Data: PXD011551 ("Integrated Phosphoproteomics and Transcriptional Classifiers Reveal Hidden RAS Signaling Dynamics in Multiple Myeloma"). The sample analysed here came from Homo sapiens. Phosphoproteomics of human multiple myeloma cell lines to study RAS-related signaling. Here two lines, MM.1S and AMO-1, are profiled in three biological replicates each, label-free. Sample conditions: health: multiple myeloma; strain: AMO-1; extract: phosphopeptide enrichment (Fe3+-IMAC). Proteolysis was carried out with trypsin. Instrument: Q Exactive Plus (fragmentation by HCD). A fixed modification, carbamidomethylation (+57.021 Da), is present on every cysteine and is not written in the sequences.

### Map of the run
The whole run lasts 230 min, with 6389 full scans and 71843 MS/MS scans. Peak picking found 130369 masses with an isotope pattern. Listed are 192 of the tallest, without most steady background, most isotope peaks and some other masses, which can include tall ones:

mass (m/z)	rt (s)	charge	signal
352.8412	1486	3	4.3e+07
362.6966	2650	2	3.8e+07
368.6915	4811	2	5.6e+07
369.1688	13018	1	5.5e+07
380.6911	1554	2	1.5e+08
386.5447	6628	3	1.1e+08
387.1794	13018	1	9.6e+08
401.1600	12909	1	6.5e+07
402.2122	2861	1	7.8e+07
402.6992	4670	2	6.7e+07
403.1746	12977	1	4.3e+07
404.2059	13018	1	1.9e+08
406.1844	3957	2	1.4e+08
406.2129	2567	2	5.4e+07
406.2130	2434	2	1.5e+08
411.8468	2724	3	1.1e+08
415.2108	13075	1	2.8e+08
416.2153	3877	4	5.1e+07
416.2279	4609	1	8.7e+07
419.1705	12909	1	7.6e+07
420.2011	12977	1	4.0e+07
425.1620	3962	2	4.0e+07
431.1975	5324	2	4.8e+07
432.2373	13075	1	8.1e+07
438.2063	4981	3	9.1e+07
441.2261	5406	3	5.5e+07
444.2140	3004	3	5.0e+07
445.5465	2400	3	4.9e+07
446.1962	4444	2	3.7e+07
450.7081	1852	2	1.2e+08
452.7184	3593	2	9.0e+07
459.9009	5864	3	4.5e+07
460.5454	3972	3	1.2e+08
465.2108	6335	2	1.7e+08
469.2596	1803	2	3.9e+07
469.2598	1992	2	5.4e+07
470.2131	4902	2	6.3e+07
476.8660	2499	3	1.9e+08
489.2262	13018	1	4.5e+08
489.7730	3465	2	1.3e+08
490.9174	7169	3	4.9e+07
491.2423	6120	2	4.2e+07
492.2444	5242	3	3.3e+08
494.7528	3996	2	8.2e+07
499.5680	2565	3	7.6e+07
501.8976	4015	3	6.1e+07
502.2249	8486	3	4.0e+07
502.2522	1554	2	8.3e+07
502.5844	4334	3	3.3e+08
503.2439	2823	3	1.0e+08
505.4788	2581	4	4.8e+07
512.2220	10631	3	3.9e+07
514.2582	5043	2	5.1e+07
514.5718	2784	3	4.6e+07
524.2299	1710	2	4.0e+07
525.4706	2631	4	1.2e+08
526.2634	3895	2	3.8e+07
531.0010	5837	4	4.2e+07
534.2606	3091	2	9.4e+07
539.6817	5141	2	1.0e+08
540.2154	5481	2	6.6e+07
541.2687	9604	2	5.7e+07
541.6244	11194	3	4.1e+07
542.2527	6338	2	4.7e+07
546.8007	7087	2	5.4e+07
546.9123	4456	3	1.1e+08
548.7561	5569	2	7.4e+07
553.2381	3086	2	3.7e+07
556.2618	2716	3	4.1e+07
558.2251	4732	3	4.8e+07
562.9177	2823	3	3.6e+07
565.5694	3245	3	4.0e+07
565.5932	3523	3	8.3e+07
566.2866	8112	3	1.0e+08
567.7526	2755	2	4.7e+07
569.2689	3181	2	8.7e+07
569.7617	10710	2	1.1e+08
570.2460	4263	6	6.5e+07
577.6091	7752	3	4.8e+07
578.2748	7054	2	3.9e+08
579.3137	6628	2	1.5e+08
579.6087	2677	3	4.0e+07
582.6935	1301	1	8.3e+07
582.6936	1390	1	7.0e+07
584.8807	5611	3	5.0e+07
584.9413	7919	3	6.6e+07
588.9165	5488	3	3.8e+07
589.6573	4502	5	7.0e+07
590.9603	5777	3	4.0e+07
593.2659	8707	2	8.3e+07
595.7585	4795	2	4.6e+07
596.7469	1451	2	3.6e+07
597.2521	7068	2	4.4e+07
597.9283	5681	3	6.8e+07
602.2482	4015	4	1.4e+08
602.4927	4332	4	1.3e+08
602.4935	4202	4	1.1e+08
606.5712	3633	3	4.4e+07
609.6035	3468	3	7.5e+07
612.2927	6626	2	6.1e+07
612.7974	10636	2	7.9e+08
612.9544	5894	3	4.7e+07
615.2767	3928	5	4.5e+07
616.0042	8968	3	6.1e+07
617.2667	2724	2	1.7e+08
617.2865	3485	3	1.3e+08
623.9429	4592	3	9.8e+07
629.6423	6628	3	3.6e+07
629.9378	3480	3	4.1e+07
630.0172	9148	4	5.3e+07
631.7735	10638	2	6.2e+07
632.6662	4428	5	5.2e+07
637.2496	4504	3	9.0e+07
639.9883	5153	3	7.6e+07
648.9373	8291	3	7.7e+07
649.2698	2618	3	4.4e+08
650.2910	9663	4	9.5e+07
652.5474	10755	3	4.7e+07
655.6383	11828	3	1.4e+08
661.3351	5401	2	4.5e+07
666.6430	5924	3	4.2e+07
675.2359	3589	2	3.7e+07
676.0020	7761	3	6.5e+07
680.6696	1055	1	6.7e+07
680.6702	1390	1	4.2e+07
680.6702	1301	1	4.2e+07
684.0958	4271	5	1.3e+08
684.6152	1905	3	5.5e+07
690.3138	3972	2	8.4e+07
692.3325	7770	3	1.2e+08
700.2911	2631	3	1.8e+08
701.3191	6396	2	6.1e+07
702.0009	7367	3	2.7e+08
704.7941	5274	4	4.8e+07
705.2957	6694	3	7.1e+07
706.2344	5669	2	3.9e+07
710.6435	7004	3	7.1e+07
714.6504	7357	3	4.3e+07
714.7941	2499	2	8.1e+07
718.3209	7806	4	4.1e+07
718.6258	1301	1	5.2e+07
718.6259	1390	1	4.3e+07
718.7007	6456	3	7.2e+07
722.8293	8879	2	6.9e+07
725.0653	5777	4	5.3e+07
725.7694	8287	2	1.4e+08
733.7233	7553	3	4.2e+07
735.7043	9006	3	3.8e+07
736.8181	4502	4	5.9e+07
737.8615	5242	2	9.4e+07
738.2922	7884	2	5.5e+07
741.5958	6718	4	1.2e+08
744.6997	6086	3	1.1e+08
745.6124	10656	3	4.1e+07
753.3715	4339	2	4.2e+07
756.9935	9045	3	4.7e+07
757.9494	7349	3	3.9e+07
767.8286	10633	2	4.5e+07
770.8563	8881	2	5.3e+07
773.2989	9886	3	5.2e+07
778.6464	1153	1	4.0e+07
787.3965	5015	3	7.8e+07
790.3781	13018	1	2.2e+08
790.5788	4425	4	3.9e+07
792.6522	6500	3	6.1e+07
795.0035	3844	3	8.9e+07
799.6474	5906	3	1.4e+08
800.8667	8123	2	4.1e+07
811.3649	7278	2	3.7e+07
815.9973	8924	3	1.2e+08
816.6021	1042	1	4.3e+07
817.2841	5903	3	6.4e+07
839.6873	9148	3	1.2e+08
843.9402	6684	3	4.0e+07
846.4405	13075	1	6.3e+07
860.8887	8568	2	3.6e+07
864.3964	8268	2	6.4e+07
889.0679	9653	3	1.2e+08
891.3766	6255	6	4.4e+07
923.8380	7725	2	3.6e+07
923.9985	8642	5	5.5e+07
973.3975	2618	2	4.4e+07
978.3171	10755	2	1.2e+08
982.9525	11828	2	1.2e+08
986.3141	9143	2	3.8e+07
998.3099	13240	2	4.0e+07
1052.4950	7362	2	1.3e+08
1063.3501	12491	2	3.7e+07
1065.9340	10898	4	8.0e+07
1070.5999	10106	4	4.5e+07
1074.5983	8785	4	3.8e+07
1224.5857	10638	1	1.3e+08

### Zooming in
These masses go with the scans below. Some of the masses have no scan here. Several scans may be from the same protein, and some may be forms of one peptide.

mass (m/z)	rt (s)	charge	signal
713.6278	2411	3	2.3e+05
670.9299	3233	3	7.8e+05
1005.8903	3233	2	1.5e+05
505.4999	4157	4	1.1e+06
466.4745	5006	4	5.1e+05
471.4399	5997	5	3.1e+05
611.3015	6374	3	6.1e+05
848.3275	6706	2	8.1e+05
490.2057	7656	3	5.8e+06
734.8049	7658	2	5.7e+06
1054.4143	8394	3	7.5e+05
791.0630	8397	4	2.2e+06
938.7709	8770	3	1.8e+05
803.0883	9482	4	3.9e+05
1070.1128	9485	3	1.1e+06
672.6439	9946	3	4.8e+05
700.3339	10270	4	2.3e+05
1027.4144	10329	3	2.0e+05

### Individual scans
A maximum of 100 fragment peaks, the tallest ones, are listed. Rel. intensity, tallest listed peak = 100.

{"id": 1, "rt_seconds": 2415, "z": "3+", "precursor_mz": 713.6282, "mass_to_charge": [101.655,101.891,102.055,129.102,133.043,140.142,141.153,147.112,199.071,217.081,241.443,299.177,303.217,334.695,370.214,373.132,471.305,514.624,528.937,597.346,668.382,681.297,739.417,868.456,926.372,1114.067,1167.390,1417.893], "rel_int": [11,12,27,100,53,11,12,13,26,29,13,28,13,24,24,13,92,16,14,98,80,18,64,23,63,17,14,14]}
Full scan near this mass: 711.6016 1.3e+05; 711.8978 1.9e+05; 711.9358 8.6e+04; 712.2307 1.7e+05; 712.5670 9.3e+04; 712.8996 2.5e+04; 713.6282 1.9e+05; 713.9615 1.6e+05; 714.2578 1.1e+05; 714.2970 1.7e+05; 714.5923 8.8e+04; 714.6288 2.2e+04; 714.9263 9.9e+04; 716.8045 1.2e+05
What each peak is:
147.11  y1 +K
303.22  y2 +R
471.31  y4 +PA
926.37  b8
129.10  y1-H2O
597.35  y6-H3PO4
299.18  y6-H3PO4 2+
668.38  y7-H3PO4
334.70  y7-H3PO4 2+
739.42  y8-H3PO4
370.21  y8-H3PO4 2+
868.46  y9-H3PO4
199.07  int. ES-H2O
217.08  int. ES
102.06  immonium E
133.04  immonium C(cam)
First choice: KSYESSEDCSEAAGS[Phospho]PARK, probability 90%

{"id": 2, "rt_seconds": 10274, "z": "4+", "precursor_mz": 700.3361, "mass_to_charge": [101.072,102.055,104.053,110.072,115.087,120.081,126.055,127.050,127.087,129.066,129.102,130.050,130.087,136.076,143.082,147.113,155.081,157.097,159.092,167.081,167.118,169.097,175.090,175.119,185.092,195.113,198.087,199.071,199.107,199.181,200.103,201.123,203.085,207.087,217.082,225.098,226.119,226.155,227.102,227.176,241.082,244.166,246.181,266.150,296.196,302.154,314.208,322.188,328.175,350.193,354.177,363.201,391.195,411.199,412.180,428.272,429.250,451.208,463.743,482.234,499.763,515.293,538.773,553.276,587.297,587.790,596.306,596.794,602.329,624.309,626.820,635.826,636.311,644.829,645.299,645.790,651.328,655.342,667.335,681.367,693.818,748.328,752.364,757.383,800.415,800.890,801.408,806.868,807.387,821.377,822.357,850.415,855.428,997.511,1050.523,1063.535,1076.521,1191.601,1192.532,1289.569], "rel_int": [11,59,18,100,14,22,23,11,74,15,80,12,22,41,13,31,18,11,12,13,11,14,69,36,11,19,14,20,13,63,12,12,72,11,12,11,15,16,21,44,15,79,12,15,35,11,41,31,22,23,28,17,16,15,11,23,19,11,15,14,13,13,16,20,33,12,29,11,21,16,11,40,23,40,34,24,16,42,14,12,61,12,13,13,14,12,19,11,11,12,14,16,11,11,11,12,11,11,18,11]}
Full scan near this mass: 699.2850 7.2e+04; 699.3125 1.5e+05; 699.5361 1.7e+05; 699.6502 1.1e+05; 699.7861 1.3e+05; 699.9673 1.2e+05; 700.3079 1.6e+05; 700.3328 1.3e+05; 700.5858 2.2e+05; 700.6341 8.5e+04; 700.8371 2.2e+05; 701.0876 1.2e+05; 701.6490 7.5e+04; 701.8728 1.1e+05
What each peak is:
147.11  y1 +K
244.17  y2 +P
429.25  y4 +GQ
655.34  y6 +PE
328.18  y6 2+
1192.53  y11
1289.57  y12 +P
645.30  y12 2+
693.82  y13 2+ +P
227.18  b2 +LL
314.21  b3 +S
855.43  b9
997.51  b11 +AA
129.10  y1-H2O
130.09  y1-NH3
226.16  y2-H2O
1191.60  y12-H3PO4
596.31  y12-H3PO4 2+
644.83  y13-H3PO4 2+
296.20  b3-H2O
1050.52  b12-H2O
199.18  a2
200.10  int. GAA
226.12  int. PGA
266.15  int. PPA
354.18  int. PGAQ
363.20  int. PPPA
411.20  int. PGAQG
412.18  int. PEGQ
482.23  int. PGAQGA
101.07  immonium Q
102.06  immonium E
104.05  immonium M
First choice: LLSMPGAQGAAAAGSEPPPATTS[Phospho]PEGQPK, probability 50%; else LLSMPGAQGAAAAGSEPPPAT[Phospho]TSPEGQPK, probability 25%; else LLSMPGAQGAAAAGSEPPPATT[Phospho]SPEGQPK, probability 10%
Positional isomers that this scan does not fully resolve.

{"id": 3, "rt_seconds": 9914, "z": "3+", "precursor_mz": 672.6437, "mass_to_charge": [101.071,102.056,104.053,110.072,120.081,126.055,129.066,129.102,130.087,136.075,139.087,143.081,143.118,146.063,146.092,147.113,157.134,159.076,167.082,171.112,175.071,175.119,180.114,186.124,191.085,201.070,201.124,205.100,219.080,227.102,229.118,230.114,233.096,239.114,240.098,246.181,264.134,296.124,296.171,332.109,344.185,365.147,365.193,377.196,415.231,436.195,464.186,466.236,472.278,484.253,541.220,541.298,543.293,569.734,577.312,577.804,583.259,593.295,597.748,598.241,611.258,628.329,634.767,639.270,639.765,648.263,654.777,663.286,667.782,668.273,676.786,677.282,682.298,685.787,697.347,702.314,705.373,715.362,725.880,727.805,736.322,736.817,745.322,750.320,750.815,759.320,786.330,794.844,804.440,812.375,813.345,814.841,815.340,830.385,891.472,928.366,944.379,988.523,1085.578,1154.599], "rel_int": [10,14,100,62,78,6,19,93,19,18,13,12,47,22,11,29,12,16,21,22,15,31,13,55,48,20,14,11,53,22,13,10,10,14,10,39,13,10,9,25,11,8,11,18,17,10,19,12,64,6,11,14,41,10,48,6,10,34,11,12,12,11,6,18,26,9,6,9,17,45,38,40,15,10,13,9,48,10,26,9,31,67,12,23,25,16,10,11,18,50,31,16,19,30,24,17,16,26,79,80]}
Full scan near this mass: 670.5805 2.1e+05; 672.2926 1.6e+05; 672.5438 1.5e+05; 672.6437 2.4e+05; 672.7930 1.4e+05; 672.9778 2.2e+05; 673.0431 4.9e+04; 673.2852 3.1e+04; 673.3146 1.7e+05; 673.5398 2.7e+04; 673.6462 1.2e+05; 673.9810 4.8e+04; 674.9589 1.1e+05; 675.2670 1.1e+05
What each peak is:
175.12  y1 +R
377.20  y3 +AM
577.31  y5 +SL
705.37  y6 +Q
804.44  y7 +V
891.47  y8 +S
988.52  y9 +P
1085.58  y10 +P
543.29  y10 2+
219.08  b2 +MS
344.19  y6-H2O 2+
1154.60  y11-H3PO4
577.80  y11-H3PO4 2+
201.07  b2-H2O
332.11  b3-H2O
191.09  a2
230.11  int. TGA
101.07  immonium Q
104.05  immonium M
First choice: MSMTGAGKS[Phospho]PPSVQSLAMR, probability 95%

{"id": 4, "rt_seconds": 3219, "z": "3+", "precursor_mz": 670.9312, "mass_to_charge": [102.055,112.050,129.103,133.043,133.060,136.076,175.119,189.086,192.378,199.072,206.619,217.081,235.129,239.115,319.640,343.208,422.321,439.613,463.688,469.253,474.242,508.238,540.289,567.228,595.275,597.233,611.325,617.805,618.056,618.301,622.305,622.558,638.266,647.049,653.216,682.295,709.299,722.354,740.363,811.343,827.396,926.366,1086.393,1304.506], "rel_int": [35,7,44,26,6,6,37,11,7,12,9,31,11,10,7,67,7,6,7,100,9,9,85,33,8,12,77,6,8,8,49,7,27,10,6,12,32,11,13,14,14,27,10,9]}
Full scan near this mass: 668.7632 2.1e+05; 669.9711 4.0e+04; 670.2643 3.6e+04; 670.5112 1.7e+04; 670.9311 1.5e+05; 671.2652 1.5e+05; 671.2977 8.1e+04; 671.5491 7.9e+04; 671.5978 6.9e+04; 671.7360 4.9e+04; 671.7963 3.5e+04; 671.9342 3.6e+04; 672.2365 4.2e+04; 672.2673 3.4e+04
What each peak is:
175.12  y1 +R
343.21  y3 +PA
567.23  y5 +GS[Phospho]
638.27  y6 +A
319.64  y6 2+
709.30  y7 +A
508.24  b4
595.28  b5 +S
682.30  b6 +S
811.34  b7 +E
926.37  b8 +D
463.69  b8 2+
1086.39  b9 +C
206.62  y4-H3PO4 2+
469.25  y5-H3PO4
235.13  y5-H3PO4 2+
540.29  y6-H3PO4
611.33  y7-H3PO4
740.36  y8-H3PO4
827.40  y9-H3PO4
189.09  int. ES-CO
199.07  int. ES-H2O
217.08  int. ES
102.06  immonium E
133.04  immonium C(cam)
136.08  immonium Y
First choice: KSYESSEDCSEAAGS[Phospho]PAR, probability 99%

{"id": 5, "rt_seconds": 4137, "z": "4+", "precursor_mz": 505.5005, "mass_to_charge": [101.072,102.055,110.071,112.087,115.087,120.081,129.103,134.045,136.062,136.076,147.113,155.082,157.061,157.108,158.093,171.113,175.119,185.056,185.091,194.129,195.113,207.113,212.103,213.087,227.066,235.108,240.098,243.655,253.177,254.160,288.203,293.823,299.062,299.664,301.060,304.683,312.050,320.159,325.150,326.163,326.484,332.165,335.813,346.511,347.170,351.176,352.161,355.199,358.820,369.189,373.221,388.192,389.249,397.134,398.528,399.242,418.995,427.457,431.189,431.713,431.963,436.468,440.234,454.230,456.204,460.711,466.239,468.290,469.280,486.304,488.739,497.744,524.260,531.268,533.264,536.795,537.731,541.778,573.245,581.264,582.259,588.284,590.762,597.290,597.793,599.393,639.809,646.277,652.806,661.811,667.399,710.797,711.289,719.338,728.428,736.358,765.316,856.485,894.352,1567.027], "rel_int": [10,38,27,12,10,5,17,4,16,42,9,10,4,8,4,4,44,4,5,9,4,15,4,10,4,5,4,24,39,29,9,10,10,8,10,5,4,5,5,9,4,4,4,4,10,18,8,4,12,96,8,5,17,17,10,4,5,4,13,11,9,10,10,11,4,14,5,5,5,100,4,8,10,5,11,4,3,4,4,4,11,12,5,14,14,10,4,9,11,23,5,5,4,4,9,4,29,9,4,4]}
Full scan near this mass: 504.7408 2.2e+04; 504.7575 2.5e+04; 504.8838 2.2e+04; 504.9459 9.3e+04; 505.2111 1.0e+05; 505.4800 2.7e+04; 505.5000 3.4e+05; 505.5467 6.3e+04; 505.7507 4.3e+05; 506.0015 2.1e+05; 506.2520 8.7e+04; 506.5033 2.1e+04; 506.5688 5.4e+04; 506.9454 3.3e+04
What each peak is:
175.12  y1 +R
288.20  y2 +I
389.25  y3 +T
486.30  y4 +P
243.66  y4 2+
599.39  y5 +L
728.43  y6 +E
856.49  y7 +Q
399.24  b3 +RKN
335.81  b9 3+
582.26  b11 2+ +SA
646.28  b12 2+ +Q
431.19  b12 3+
710.80  b13 2+ +E
157.11  y1-H2O
158.09  y1-NH3
468.29  y4-H2O
469.28  y4-NH3
454.23  b9-H3PO4 2+
497.74  b10-H3PO4 2+
537.73  b10-H2O 2+
533.26  b11-H3PO4 2+
573.25  b11-H2O 2+
597.29  b12-H3PO4 2+
661.81  b13-H3PO4 2+
101.07  immonium Q
102.06  immonium E
110.07  immonium H
112.09  immonium R-NH3
597.79  b12-H3PO4 2+ isotope
First choice: RKNSTGS[Phospho]GHSAQELPTIR, probability 40%; else RKNS[Phospho]TGSGHSAQELPTIR, probability 30%; else RKNST[Phospho]GSGHSAQELPTIR, probability 25%
Positional isomers that this scan does not fully resolve.

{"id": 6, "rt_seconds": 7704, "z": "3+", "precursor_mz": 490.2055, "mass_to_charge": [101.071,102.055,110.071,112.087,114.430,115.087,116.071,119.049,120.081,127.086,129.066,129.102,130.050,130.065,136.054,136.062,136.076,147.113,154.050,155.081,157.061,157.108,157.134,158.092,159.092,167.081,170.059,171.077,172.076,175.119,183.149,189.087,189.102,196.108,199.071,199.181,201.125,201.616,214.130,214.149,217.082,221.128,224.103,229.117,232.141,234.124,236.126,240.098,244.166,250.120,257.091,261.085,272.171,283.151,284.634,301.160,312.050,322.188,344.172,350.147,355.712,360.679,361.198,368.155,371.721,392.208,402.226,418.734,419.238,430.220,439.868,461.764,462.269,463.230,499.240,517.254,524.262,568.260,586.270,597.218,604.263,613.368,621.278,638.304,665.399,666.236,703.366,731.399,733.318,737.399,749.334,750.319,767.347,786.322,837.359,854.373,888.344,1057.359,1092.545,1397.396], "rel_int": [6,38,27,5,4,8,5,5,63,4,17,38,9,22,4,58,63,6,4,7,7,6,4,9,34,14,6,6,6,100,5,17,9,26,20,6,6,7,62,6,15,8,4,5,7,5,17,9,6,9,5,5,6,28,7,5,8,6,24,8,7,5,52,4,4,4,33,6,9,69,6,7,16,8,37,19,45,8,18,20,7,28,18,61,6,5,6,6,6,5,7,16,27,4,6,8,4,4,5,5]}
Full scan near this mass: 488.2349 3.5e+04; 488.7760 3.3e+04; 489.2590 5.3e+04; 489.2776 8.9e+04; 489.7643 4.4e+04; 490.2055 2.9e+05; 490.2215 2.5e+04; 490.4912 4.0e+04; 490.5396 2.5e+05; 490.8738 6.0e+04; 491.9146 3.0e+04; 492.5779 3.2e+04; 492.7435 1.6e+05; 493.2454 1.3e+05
What each peak is:
175.12  y1 +R
361.20  y2 +W
524.26  y3 +Y
638.30  y4 +N
767.35  y5 +E
854.37  y6 +S
214.13  b2 +RG
157.11  y1-H2O
158.09  y1-NH3
344.17  y2-NH3
621.28  y4-NH3
749.33  y5-H2O
750.32  y5-NH3
837.36  y6-NH3
283.15  b3-H3PO4
430.22  b4-H3PO4
517.25  b5-H3PO4
597.22  b5-H2O
189.09  int. SE-CO
199.07  int. SE-H2O
217.08  int. SE
350.15  int. YW
102.06  immonium E
112.09  immonium R-NH3
120.08  immonium F
136.08  immonium Y
159.09  immonium W
First choice: RGS[Phospho]FSSENYWR, probability 95%

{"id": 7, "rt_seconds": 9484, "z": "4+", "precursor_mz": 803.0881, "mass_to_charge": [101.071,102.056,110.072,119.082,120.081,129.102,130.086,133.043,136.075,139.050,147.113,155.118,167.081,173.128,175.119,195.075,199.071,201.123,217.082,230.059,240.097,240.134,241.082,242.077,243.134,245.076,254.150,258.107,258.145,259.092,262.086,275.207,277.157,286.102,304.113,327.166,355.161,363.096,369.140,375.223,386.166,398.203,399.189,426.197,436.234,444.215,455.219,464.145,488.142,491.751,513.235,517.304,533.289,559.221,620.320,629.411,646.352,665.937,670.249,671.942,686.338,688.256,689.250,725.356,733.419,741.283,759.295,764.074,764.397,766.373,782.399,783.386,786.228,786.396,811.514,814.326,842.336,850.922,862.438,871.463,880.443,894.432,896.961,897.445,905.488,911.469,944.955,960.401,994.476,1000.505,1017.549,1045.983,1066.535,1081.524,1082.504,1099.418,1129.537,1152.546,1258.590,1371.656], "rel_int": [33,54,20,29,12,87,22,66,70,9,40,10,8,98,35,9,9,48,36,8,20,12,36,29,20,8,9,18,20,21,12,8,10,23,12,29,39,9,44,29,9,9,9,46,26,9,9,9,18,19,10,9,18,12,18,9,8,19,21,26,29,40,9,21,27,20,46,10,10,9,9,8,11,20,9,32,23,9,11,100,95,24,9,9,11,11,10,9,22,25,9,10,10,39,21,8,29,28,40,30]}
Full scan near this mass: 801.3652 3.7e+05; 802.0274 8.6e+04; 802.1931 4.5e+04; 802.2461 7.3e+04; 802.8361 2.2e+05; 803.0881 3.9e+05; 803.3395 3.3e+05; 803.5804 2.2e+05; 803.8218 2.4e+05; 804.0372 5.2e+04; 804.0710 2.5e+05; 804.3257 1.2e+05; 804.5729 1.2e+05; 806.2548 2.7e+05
What each peak is:
147.11  y1 +K
275.21  y2 +K
517.30  y4 +NQ
646.35  y5 +E
871.46  y7 +PQ
436.23  y7 2+
1000.51  y8 +E
1129.54  y9 +E
1258.59  y10 +E
1371.66  y11 +L
686.34  y11 2+
786.40  y13 2+ +SI
850.92  y14 2+ +E
894.43  y15 2+ +S
944.96  y16 2+ +T
1045.98  y18 2+ +SD
201.12  b2 +SI
786.23  b6
129.10  y1-H2O
130.09  y1-NH3
491.75  y8-H2O 2+
559.22  b5-H3PO4
688.26  b6-H3PO4
759.30  b7-H3PO4
173.13  a2
286.10  int. SDT-H2O
304.11  int. SDT
355.16  int. EPQ
363.10  int. CSD
464.15  int. TCSD
725.36  int. PQENQK
101.07  immonium Q
102.06  immonium E
133.04  immonium C(cam)
First choice: SIS[Phospho]CEEATCSDTSESILEEEPQENQKK selected as M+1, probability 85%; else S[Phospho]ISCEEATCSDTSESILEEEPQENQKK selected as M+1, probability 5%
Positional isomers that this scan does not fully resolve.

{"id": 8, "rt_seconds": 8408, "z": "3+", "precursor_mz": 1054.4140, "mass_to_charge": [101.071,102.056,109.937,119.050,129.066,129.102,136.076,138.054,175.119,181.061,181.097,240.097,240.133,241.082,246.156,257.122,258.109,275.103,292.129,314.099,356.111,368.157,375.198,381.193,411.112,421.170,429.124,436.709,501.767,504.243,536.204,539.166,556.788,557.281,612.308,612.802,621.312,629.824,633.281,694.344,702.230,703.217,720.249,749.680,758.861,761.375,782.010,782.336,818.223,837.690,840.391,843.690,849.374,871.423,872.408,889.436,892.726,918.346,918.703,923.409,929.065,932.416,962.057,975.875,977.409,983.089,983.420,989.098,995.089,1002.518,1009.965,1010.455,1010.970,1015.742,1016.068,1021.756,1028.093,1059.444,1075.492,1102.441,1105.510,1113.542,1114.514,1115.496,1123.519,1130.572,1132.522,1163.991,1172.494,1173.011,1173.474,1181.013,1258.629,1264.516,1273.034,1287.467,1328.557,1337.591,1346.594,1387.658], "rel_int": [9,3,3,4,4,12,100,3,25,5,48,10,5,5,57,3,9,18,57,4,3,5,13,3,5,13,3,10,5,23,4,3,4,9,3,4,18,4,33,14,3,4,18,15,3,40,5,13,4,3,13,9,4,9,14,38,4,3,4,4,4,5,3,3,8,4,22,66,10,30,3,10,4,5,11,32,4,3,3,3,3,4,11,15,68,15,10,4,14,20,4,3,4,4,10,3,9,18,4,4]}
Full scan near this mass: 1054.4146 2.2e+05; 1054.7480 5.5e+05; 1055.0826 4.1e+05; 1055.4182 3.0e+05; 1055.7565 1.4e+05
What each peak is:
175.12  y1 +R
246.16  y2 +A
375.20  y3 +E
504.24  y4 +E
633.28  y5 +E
761.38  y6 +K
381.19  y6 2+
889.44  y7 +Q
1002.52  y8 +L
501.77  y8 2+
1130.57  y9 +Q
1258.63  y10 +Q
629.82  y10 2+
1387.66  y11 +E
694.34  y11 2+
758.86  y12 2+ +E
840.39  y13 2+ +Y
1059.44  y16 2+ +RS[Phospho]D
1172.49  y18 2+ +PE
292.13  b2 +YQ
421.17  b3 +E
536.20  b4 +D
818.22  b6 +S[Phospho]D
871.42  y7-H2O
872.41  y7-NH3
436.71  y7-NH3 2+
1113.54  y9-NH3
556.79  y9-H2O 2+
557.28  y9-NH3 2+
621.31  y10-NH3 2+
932.42  y15-H3PO4 2+
1010.46  y16-H3PO4 2+
1123.52  y18-H3PO4 2+
1163.99  y18-NH3 2+
1181.01  y19-H3PO4 2+
1264.52  y20-H3PO4 2+
275.10  b2-NH3
720.25  b6-H3PO4
1102.44  b9-H3PO4
1021.76  precursor-H3PO4 3+
240.10  int. QE-H2O
257.12  int. QQ
258.11  int. QE
101.07  immonium Q
102.06  immonium E
136.08  immonium Y
First choice: YQEDS[Phospho]DPERS[Phospho]DYEEQQLQKEEEAR, probability 99%

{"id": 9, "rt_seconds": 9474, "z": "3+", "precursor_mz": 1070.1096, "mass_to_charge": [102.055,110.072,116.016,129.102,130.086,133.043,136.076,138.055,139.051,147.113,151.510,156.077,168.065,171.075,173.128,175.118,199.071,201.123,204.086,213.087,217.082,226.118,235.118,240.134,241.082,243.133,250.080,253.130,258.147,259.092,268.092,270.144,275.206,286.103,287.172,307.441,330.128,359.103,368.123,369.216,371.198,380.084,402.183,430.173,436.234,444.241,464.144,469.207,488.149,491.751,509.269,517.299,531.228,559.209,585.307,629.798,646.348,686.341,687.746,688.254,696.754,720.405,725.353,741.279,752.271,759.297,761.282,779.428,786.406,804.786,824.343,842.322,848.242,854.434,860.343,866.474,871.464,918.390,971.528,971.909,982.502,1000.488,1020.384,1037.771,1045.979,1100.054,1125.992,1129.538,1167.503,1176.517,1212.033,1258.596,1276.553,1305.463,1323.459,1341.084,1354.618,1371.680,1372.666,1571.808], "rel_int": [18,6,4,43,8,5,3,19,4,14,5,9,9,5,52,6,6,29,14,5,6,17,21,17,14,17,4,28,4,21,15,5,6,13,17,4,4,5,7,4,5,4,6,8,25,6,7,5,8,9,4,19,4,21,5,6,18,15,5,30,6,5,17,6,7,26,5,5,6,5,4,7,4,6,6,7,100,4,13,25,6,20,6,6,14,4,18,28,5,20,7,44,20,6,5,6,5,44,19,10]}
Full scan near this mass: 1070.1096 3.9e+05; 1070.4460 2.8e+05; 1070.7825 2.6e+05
What each peak is:
147.11  y1 +K
275.21  y2 +K
517.30  y4 +NQ
646.35  y5 +E
871.46  y7 +PQ
436.23  y7 2+
1000.49  y8 +E
1129.54  y9 +E
1258.60  y10 +E
629.80  y10 2+
1371.68  y11 +L
686.34  y11 2+
1571.81  y13 +SI
786.41  y13 2+
1045.98  y18 2+
1125.99  y19 2+ +C
1176.52  y20 2+ +T
1212.03  y21 2+ +A
1276.55  y22 2+ +E
1341.08  y23 2+ +E
201.12  b2 +SI
368.12  b3 +S[Phospho]
129.10  y1-H2O
130.09  y1-NH3
854.43  y7-NH3
982.50  y8-H2O
491.75  y8-H2O 2+
1167.50  y20-H2O 2+
270.14  b3-H3PO4
430.17  b4-H3PO4
559.21  b5-H3PO4
688.25  b6-H3PO4
759.30  b7-H3PO4
860.34  b8-H3PO4
1020.38  b9-H3PO4
1323.46  b12-H3PO4
173.13  a2
199.07  int. DT-H2O
217.08  int. DT
226.12  int. PQ
241.08  int. EE-H2O
243.13  int. LE
259.09  int. EE
330.13  int. EEA
464.14  int. TCSD
725.35  int. PQENQK
102.06  immonium E
133.04  immonium C(cam)
First choice: SIS[Phospho]CEEATCSDTSESILEEEPQENQKK, probability 95%

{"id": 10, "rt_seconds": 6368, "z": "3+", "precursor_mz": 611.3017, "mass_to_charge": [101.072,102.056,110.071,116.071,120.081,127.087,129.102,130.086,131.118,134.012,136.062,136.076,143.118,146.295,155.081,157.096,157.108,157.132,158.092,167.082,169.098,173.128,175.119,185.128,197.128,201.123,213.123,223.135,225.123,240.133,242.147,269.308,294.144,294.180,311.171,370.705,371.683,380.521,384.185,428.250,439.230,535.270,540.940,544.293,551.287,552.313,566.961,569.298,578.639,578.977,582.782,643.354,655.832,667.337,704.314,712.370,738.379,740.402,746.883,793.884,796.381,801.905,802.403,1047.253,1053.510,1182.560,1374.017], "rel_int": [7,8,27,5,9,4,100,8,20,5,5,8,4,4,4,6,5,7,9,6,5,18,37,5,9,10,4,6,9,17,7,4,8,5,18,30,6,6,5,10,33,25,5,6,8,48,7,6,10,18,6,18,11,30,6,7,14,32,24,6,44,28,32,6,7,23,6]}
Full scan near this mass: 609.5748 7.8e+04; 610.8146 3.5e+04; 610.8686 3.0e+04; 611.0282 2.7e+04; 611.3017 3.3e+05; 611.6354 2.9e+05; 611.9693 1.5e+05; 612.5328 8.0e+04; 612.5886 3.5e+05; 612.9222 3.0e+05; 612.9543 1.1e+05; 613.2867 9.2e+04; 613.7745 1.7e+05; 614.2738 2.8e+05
What each peak is:
175.12  y1 +R
439.23  y3 +TY
552.31  y4 +I
667.34  y5 +D
796.38  y6 +E
1053.51  y8 +EK
1182.56  y9 +E
655.83  y10 2+ +K
712.37  y11 2+ +I
242.15  b2 +IQ
157.11  y1-H2O
158.09  y1-NH3
582.78  y9-H2O 2+
746.88  y12-H3PO4 2+
225.12  b2-NH3
311.17  b3-H3PO4
578.64  precursor-H3PO4 3+
101.07  immonium Q
102.06  immonium E
136.08  immonium Y
578.98  precursor-H3PO4 3+ isotope
First choice: IQS[Phospho]IKEEKEDITYR, probability 99%

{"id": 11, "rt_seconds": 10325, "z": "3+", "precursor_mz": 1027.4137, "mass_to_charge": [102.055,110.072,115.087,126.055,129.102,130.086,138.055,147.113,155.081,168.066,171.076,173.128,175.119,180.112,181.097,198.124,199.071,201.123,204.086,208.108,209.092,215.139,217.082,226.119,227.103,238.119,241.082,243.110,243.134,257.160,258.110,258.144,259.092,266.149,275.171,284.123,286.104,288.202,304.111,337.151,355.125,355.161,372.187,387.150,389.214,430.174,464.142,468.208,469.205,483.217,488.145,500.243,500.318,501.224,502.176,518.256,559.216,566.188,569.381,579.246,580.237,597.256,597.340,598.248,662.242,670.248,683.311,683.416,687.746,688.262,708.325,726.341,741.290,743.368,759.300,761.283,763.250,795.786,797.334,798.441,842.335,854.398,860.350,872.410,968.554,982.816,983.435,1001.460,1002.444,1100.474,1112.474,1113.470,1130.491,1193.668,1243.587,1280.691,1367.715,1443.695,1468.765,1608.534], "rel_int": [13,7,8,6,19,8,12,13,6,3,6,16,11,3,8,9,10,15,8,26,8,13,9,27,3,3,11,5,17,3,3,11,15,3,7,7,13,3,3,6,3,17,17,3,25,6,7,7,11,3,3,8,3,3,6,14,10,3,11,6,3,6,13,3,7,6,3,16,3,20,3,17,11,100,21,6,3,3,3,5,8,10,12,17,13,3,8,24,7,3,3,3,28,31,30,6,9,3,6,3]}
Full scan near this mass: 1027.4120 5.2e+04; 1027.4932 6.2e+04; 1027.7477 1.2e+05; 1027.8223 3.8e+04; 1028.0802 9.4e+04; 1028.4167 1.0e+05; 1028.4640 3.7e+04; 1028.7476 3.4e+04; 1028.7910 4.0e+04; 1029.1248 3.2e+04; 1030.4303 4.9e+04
Compared with scan 9, the neutral mass is about 128.09 Da lighter. Recurring here: that scan's b2 and y1. Moved by the same mass, divided by the ion's charge: scan 9's y4 to 389.21 (y3 here), y5 to 518.26 (y4 here), y7 to 743.37 (y6 here), y7 2+ to 372.19 (y6 2+ here), y8 to 872.41 (y7 here).
What each peak is:
147.11  y1 +K
275.17  y2 +Q
389.21  y3 +N
518.26  y4 +E
743.37  y6 +PQ
372.19  y6 2+
872.41  y7 +E
1001.46  y8 +E
501.22  y8 2+
1130.49  y9 +E
1243.59  y10 +L
1443.70  y12 +SI
1112.47  y19 2+
201.12  b2 +SI
129.10  y1-H2O
130.09  y1-NH3
257.16  y2-H2O
258.14  y2-NH3
500.24  y4-H2O
726.34  y6-NH3
854.40  y7-H2O
983.44  y8-H2O
1113.47  y9-NH3
430.17  b4-H3PO4
559.22  b5-H3PO4
688.26  b6-H3PO4
759.30  b7-H3PO4
860.35  b8-H3PO4
173.13  a2
198.12  int. PQ-CO
199.07  int. DT-H2O
209.09  int. EP-H2O
215.14  int. LE-CO
217.08  int. DT
226.12  int. PQ
227.10  int. EP
241.08  int. EE-H2O
243.11  int. NQ
243.13  int. LE
258.11  int. QE
259.09  int. EE
286.10  int. SDT-H2O
304.11  int. SDT
337.15  int. EPQ-H2O
355.16  int. EPQ
464.14  int. TCSD
469.21  int. PQEN
102.06  immonium E
First choice: SIS[Phospho]CEEATCSDTSESILEEEPQENQK, probability 70%; else SISCEEATCS[Phospho]DTSESILEEEPQENQK, probability 10%; else SISCEEATCSDT[Phospho]SESILEEEPQENQK, probability 5%; else SISCEEAT[Phospho]CSDTSESILEEEPQENQK, probability 5%
Positional isomers that this scan does not fully resolve.

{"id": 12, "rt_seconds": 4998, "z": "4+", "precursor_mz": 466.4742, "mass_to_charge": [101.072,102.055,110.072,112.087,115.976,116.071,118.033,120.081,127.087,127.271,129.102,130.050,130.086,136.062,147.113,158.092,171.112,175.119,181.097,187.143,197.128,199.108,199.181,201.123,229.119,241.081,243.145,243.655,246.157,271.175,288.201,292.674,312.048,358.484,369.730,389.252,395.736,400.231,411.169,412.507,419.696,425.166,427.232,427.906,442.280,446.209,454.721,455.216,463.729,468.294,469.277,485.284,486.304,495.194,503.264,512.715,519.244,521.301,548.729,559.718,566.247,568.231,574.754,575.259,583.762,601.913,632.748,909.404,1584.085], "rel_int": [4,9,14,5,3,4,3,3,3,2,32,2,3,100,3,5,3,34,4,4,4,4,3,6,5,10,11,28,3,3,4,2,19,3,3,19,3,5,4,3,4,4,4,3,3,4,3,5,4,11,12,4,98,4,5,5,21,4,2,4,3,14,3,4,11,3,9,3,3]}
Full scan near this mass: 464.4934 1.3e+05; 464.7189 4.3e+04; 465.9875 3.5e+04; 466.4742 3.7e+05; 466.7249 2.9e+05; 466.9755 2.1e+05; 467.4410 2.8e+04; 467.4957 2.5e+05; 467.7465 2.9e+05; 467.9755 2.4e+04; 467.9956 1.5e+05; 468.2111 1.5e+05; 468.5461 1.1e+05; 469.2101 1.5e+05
What each peak is:
175.12  y1 +R
288.20  y2 +I
389.25  y3 +T
486.30  y4 +P
243.66  y4 2+
243.15  b2 +KN
425.17  b8 2+
568.23  b11 2+ +SAQ
632.75  b12 2+ +E
158.09  y1-NH3
271.18  y2-NH3
468.29  y4-H2O
469.28  y4-NH3
419.70  b9-H3PO4 2+
455.22  b10-H3PO4 2+
495.19  b10-H2O 2+
519.24  b11-H3PO4 2+
559.72  b11-NH3 2+
583.76  b12-H3PO4 2+
171.11  int. PT-CO
181.10  int. PT-H2O
199.11  int. PT
101.07  immonium Q
102.06  immonium E
110.07  immonium H
112.09  immonium R-NH3
First choice: KNS[Phospho]TGSGHSAQELPTIR, probability 35%; else KNSTGS[Phospho]GHSAQELPTIR, probability 35%; else KNST[Phospho]GSGHSAQELPTIR, probability 15%; else KNSTGSGHS[Phospho]AQELPTIR, probability 5%
Positional isomers that this scan does not fully resolve.

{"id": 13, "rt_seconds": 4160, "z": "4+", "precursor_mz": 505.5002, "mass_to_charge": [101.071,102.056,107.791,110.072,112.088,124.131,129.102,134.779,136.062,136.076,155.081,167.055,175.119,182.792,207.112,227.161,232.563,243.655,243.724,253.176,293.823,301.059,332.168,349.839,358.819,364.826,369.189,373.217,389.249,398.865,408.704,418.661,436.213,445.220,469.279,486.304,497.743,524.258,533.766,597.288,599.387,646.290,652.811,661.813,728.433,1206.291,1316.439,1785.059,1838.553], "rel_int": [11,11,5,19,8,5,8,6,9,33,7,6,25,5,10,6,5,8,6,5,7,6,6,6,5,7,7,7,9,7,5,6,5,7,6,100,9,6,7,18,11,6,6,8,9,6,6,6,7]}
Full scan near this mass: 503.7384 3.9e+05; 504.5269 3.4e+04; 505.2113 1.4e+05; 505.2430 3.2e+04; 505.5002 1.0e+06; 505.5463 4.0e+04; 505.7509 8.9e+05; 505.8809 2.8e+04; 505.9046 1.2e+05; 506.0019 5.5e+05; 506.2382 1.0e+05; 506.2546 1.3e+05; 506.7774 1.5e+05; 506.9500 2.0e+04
What each peak is:
175.12  y1 +R
389.25  y3 +TI
486.30  y4 +P
243.66  y4 2+
599.39  y5 +L
728.43  y6 +E
364.83  b10 3+
646.29  b12 2+ +AQ
469.28  y4-NH3
497.74  b10-H3PO4 2+
597.29  b12-H3PO4 2+
661.81  b13-H3PO4 2+
101.07  immonium Q
102.06  immonium E
110.07  immonium H
112.09  immonium R-NH3
First choice: RKNSTGSGHS[Phospho]AQELPTIR, probability 30%; else RKNSTGS[Phospho]GHSAQELPTIR, probability 30%; else RKNS[Phospho]TGSGHSAQELPTIR, probability 20%; else RKNST[Phospho]GSGHSAQELPTIR, probability 10%
Positional isomers that this scan does not fully resolve.

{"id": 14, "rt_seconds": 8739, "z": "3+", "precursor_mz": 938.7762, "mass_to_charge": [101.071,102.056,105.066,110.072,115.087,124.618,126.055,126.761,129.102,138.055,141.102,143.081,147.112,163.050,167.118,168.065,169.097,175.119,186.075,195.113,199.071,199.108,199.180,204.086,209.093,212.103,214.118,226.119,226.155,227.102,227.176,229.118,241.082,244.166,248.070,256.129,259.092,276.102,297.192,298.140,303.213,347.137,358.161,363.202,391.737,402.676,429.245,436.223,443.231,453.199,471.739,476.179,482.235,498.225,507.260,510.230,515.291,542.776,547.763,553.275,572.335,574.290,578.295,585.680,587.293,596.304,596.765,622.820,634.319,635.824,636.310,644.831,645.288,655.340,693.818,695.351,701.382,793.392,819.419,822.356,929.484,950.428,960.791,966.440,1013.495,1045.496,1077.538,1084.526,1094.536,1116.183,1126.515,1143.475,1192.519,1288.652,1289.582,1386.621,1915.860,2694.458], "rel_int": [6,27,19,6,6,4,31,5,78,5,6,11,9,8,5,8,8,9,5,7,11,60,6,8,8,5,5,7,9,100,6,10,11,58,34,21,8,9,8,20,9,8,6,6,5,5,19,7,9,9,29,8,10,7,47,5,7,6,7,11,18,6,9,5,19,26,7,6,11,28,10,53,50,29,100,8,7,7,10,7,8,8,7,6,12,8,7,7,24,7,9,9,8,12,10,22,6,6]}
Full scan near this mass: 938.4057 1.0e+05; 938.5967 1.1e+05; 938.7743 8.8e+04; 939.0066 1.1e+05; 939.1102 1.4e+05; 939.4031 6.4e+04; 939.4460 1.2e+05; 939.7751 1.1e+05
What each peak is:
147.11  y1 +K
244.17  y2 +P
429.25  y4 +GQ
655.34  y6 +PE
822.36  y7 +S[Phospho]
1192.52  y11
596.77  y11 2+
1289.58  y12 +P
645.29  y12 2+
1386.62  y13 +P
693.82  y13 2+
227.18  b2 +LL
1013.50  b11
1084.53  b12 +A
129.10  y1-H2O
226.16  y2-H2O
402.68  y7-H2O 2+
453.20  y8-H2O 2+
1094.54  y11-H3PO4
596.30  y12-H3PO4 2+
1288.65  y13-H3PO4
644.83  y13-H3PO4 2+
443.23  b4-H2O
199.18  a2
214.12  int. AAA
226.12  int. PGA
363.20  int. PPPA
482.24  int. PGAQGA
101.07  immonium Q
102.06  immonium E
First choice: LLSM[Oxidation]PGAQGAAAAGSEPPPATTS[Phospho]PEGQPK, probability 50%; else LLSM[Oxidation]PGAQGAAAAGSEPPPATT[Phospho]SPEGQPK, probability 20%; else LLSM[Oxidation]PGAQGAAAAGSEPPPAT[Phospho]TSPEGQPK, probability 20%
Positional isomers that this scan does not fully resolve.

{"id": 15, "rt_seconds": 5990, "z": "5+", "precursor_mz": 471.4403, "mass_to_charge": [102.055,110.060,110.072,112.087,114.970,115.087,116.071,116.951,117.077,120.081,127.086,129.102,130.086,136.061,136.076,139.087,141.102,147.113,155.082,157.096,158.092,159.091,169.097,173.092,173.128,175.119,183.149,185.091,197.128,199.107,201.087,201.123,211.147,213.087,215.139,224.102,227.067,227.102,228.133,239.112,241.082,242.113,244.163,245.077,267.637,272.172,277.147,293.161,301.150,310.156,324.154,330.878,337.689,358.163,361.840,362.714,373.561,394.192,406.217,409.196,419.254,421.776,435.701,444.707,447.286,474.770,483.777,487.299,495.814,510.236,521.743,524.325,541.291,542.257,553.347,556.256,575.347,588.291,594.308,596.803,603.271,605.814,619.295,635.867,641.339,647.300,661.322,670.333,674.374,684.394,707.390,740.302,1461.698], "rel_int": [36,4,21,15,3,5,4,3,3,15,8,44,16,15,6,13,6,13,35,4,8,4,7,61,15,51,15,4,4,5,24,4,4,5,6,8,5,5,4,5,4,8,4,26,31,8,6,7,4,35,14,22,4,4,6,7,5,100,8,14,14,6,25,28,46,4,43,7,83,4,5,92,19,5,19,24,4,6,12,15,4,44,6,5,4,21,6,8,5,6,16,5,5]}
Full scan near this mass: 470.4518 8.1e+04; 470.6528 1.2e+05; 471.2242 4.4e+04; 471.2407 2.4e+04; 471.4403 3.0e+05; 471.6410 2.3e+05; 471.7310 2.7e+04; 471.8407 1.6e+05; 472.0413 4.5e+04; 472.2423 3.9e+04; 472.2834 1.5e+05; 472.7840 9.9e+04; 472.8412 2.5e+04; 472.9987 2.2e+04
What each peak is:
175.12  y1 +R
553.35  y5
447.29  y8 2+ +ALR
495.81  y9 2+ +P
330.88  y9 3+
524.33  y10 2+ +G
409.20  b3 +HRD
510.24  b4 +T
647.30  b5 +H
324.15  b5 2+
444.71  b8 2+ +PGS
521.74  b10 2+ +PG
158.09  y1-NH3
487.30  y9-NH3 2+
635.87  y13-H3PO4 2+
684.39  y14-H3PO4 2+
435.70  b8-H2O 2+
556.26  b11-H3PO4 2+
224.10  int. PGS-H2O
242.11  int. PGS
110.07  immonium H
112.09  immonium R-NH3
First choice: HRDTHPGSPGS[Phospho]PGPALRPLPAR, probability 98%

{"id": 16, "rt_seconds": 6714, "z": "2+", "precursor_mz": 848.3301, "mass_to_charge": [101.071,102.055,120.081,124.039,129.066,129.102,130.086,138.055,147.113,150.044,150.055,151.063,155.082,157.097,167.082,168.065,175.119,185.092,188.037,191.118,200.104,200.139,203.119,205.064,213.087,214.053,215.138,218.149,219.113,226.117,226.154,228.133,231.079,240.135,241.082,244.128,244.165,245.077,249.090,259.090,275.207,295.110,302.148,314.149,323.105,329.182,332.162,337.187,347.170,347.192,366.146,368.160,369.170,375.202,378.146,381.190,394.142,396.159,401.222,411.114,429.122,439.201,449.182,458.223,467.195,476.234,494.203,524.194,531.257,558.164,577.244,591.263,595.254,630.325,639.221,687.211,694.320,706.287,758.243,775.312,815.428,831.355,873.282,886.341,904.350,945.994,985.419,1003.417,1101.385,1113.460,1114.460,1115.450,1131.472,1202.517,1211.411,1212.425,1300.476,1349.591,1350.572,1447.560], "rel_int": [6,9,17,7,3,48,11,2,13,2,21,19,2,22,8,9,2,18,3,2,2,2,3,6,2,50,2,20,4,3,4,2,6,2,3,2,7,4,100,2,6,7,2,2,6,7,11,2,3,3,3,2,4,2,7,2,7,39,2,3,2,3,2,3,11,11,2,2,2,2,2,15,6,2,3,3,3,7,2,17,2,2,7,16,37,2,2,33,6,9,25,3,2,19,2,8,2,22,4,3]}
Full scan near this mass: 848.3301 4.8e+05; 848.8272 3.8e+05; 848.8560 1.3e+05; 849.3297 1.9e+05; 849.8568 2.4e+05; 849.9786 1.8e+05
What each peak is:
147.11  y1 +K
218.15  y2 +A
347.19  y3 +E
476.23  y4 +E
591.26  y5 +D
706.29  y6 +D
873.28  y7 +S[Phospho]
1447.56  y12
249.09  b2 +TM[Oxidation]
396.16  b3 +F
467.20  b4 +A
595.25  b5 +Q
694.32  b6 +V
129.10  y1-H2O
130.09  y1-NH3
200.14  y2-H2O
329.18  y3-H2O
458.22  y4-H2O
775.31  y7-H3PO4
904.35  y8-H3PO4
1003.42  y9-H3PO4
1131.47  y10-H3PO4
1212.43  y10-NH3
1202.52  y11-H3PO4
1349.59  y12-H3PO4
185.09  b2-CH4SO
231.08  b2-H2O
332.16  b3-CH4SO
378.15  b3-H2O
449.18  b4-H2O
531.26  b5-CH4SO
577.24  b5-H2O
630.33  b6-CH4SO
368.16  a3
439.20  a4
191.12  int. FA-CO
200.10  int. AQ
219.11  int. FA
228.13  int. QV
241.08  int. EE-H2O
245.08  int. DE
259.09  int. EE
295.11  int. M[Oxidation]F
347.17  int. FAQ
366.15  int. M[Oxidation]FA
494.20  int. M[Oxidation]FAQ
101.07  immonium Q
102.06  immonium E
120.08  immonium F
First choice: TM[Oxidation]FAQVES[Phospho]DDEEAK, probability 99%

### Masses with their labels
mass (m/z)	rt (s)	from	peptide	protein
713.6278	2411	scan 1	KSYESSEDCSEAAGS[Phospho]PARK	ALKBH5
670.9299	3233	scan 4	KSYESSEDCSEAAGS[Phospho]PAR	ALKBH5
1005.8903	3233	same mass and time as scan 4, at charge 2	KSYESSEDCSEAAGS[Phospho]PAR	ALKBH5
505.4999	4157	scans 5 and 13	RKNSTGS[Phospho]GHSAQELPTIR (site uncertain)	URI1
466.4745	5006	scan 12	KNS[Phospho]TGSGHSAQELPTIR (site uncertain)	URI1
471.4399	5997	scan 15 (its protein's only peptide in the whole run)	HRDTHPGSPGS[Phospho]PGPALRPLPAR	ZNF444 (rests on one peptide)
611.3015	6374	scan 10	IQS[Phospho]IKEEKEDITYR	MYO9B
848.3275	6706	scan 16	TM[Oxidation]FAQVES[Phospho]DDEEAK	WDR70
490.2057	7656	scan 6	RGS[Phospho]FSSENYWR	ALKBH5
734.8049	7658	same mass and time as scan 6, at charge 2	RGS[Phospho]FSSENYWR	ALKBH5
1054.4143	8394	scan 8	YQEDS[Phospho]DPERS[Phospho]DYEEQQLQKEEEAR	ALKBH5
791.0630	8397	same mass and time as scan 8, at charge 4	YQEDS[Phospho]DPERS[Phospho]DYEEQQLQKEEEAR	ALKBH5
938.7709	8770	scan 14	LLSM[Oxidation]PGAQGAAAAGSEPPPATTS[Phospho]PEGQPK (site uncertain)	EHMT2
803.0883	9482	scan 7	SIS[Phospho]CEEATCSDTSESILEEEPQENQKK selected as M+1 (site uncertain)	URI1
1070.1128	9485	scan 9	SIS[Phospho]CEEATCSDTSESILEEEPQENQKK	URI1
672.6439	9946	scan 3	MSMTGAGKS[Phospho]PPSVQSLAMR	EHMT2
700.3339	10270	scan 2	LLSMPGAQGAAAAGSEPPPATTS[Phospho]PEGQPK (site uncertain)	EHMT2
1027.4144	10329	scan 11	SIS[Phospho]CEEATCSDTSESILEEEPQENQK (site uncertain)	URI1

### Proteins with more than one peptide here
- Scans 1, 4, 6 and 8: 4 peptides of RNA demethylase ALKBH5 (ALKBH5, Q6P6C2). These scans cover residues 60-83 and 359-388 of its 394 residues.
- Scans 2, 3 and 14: 2 peptides of Histone-lysine N-methyltransferase EHMT2 (EHMT2, Q96KQ7). These scans cover residues 132-179 of its 1210 residues.
- Scans 5, 7, 9, 11, 12 and 13: 4 peptides of Unconventional prefoldin RPB5 interactor 1 (URI1, O94763). These scans cover residues 369-386 and 440-466 of its 535 residues.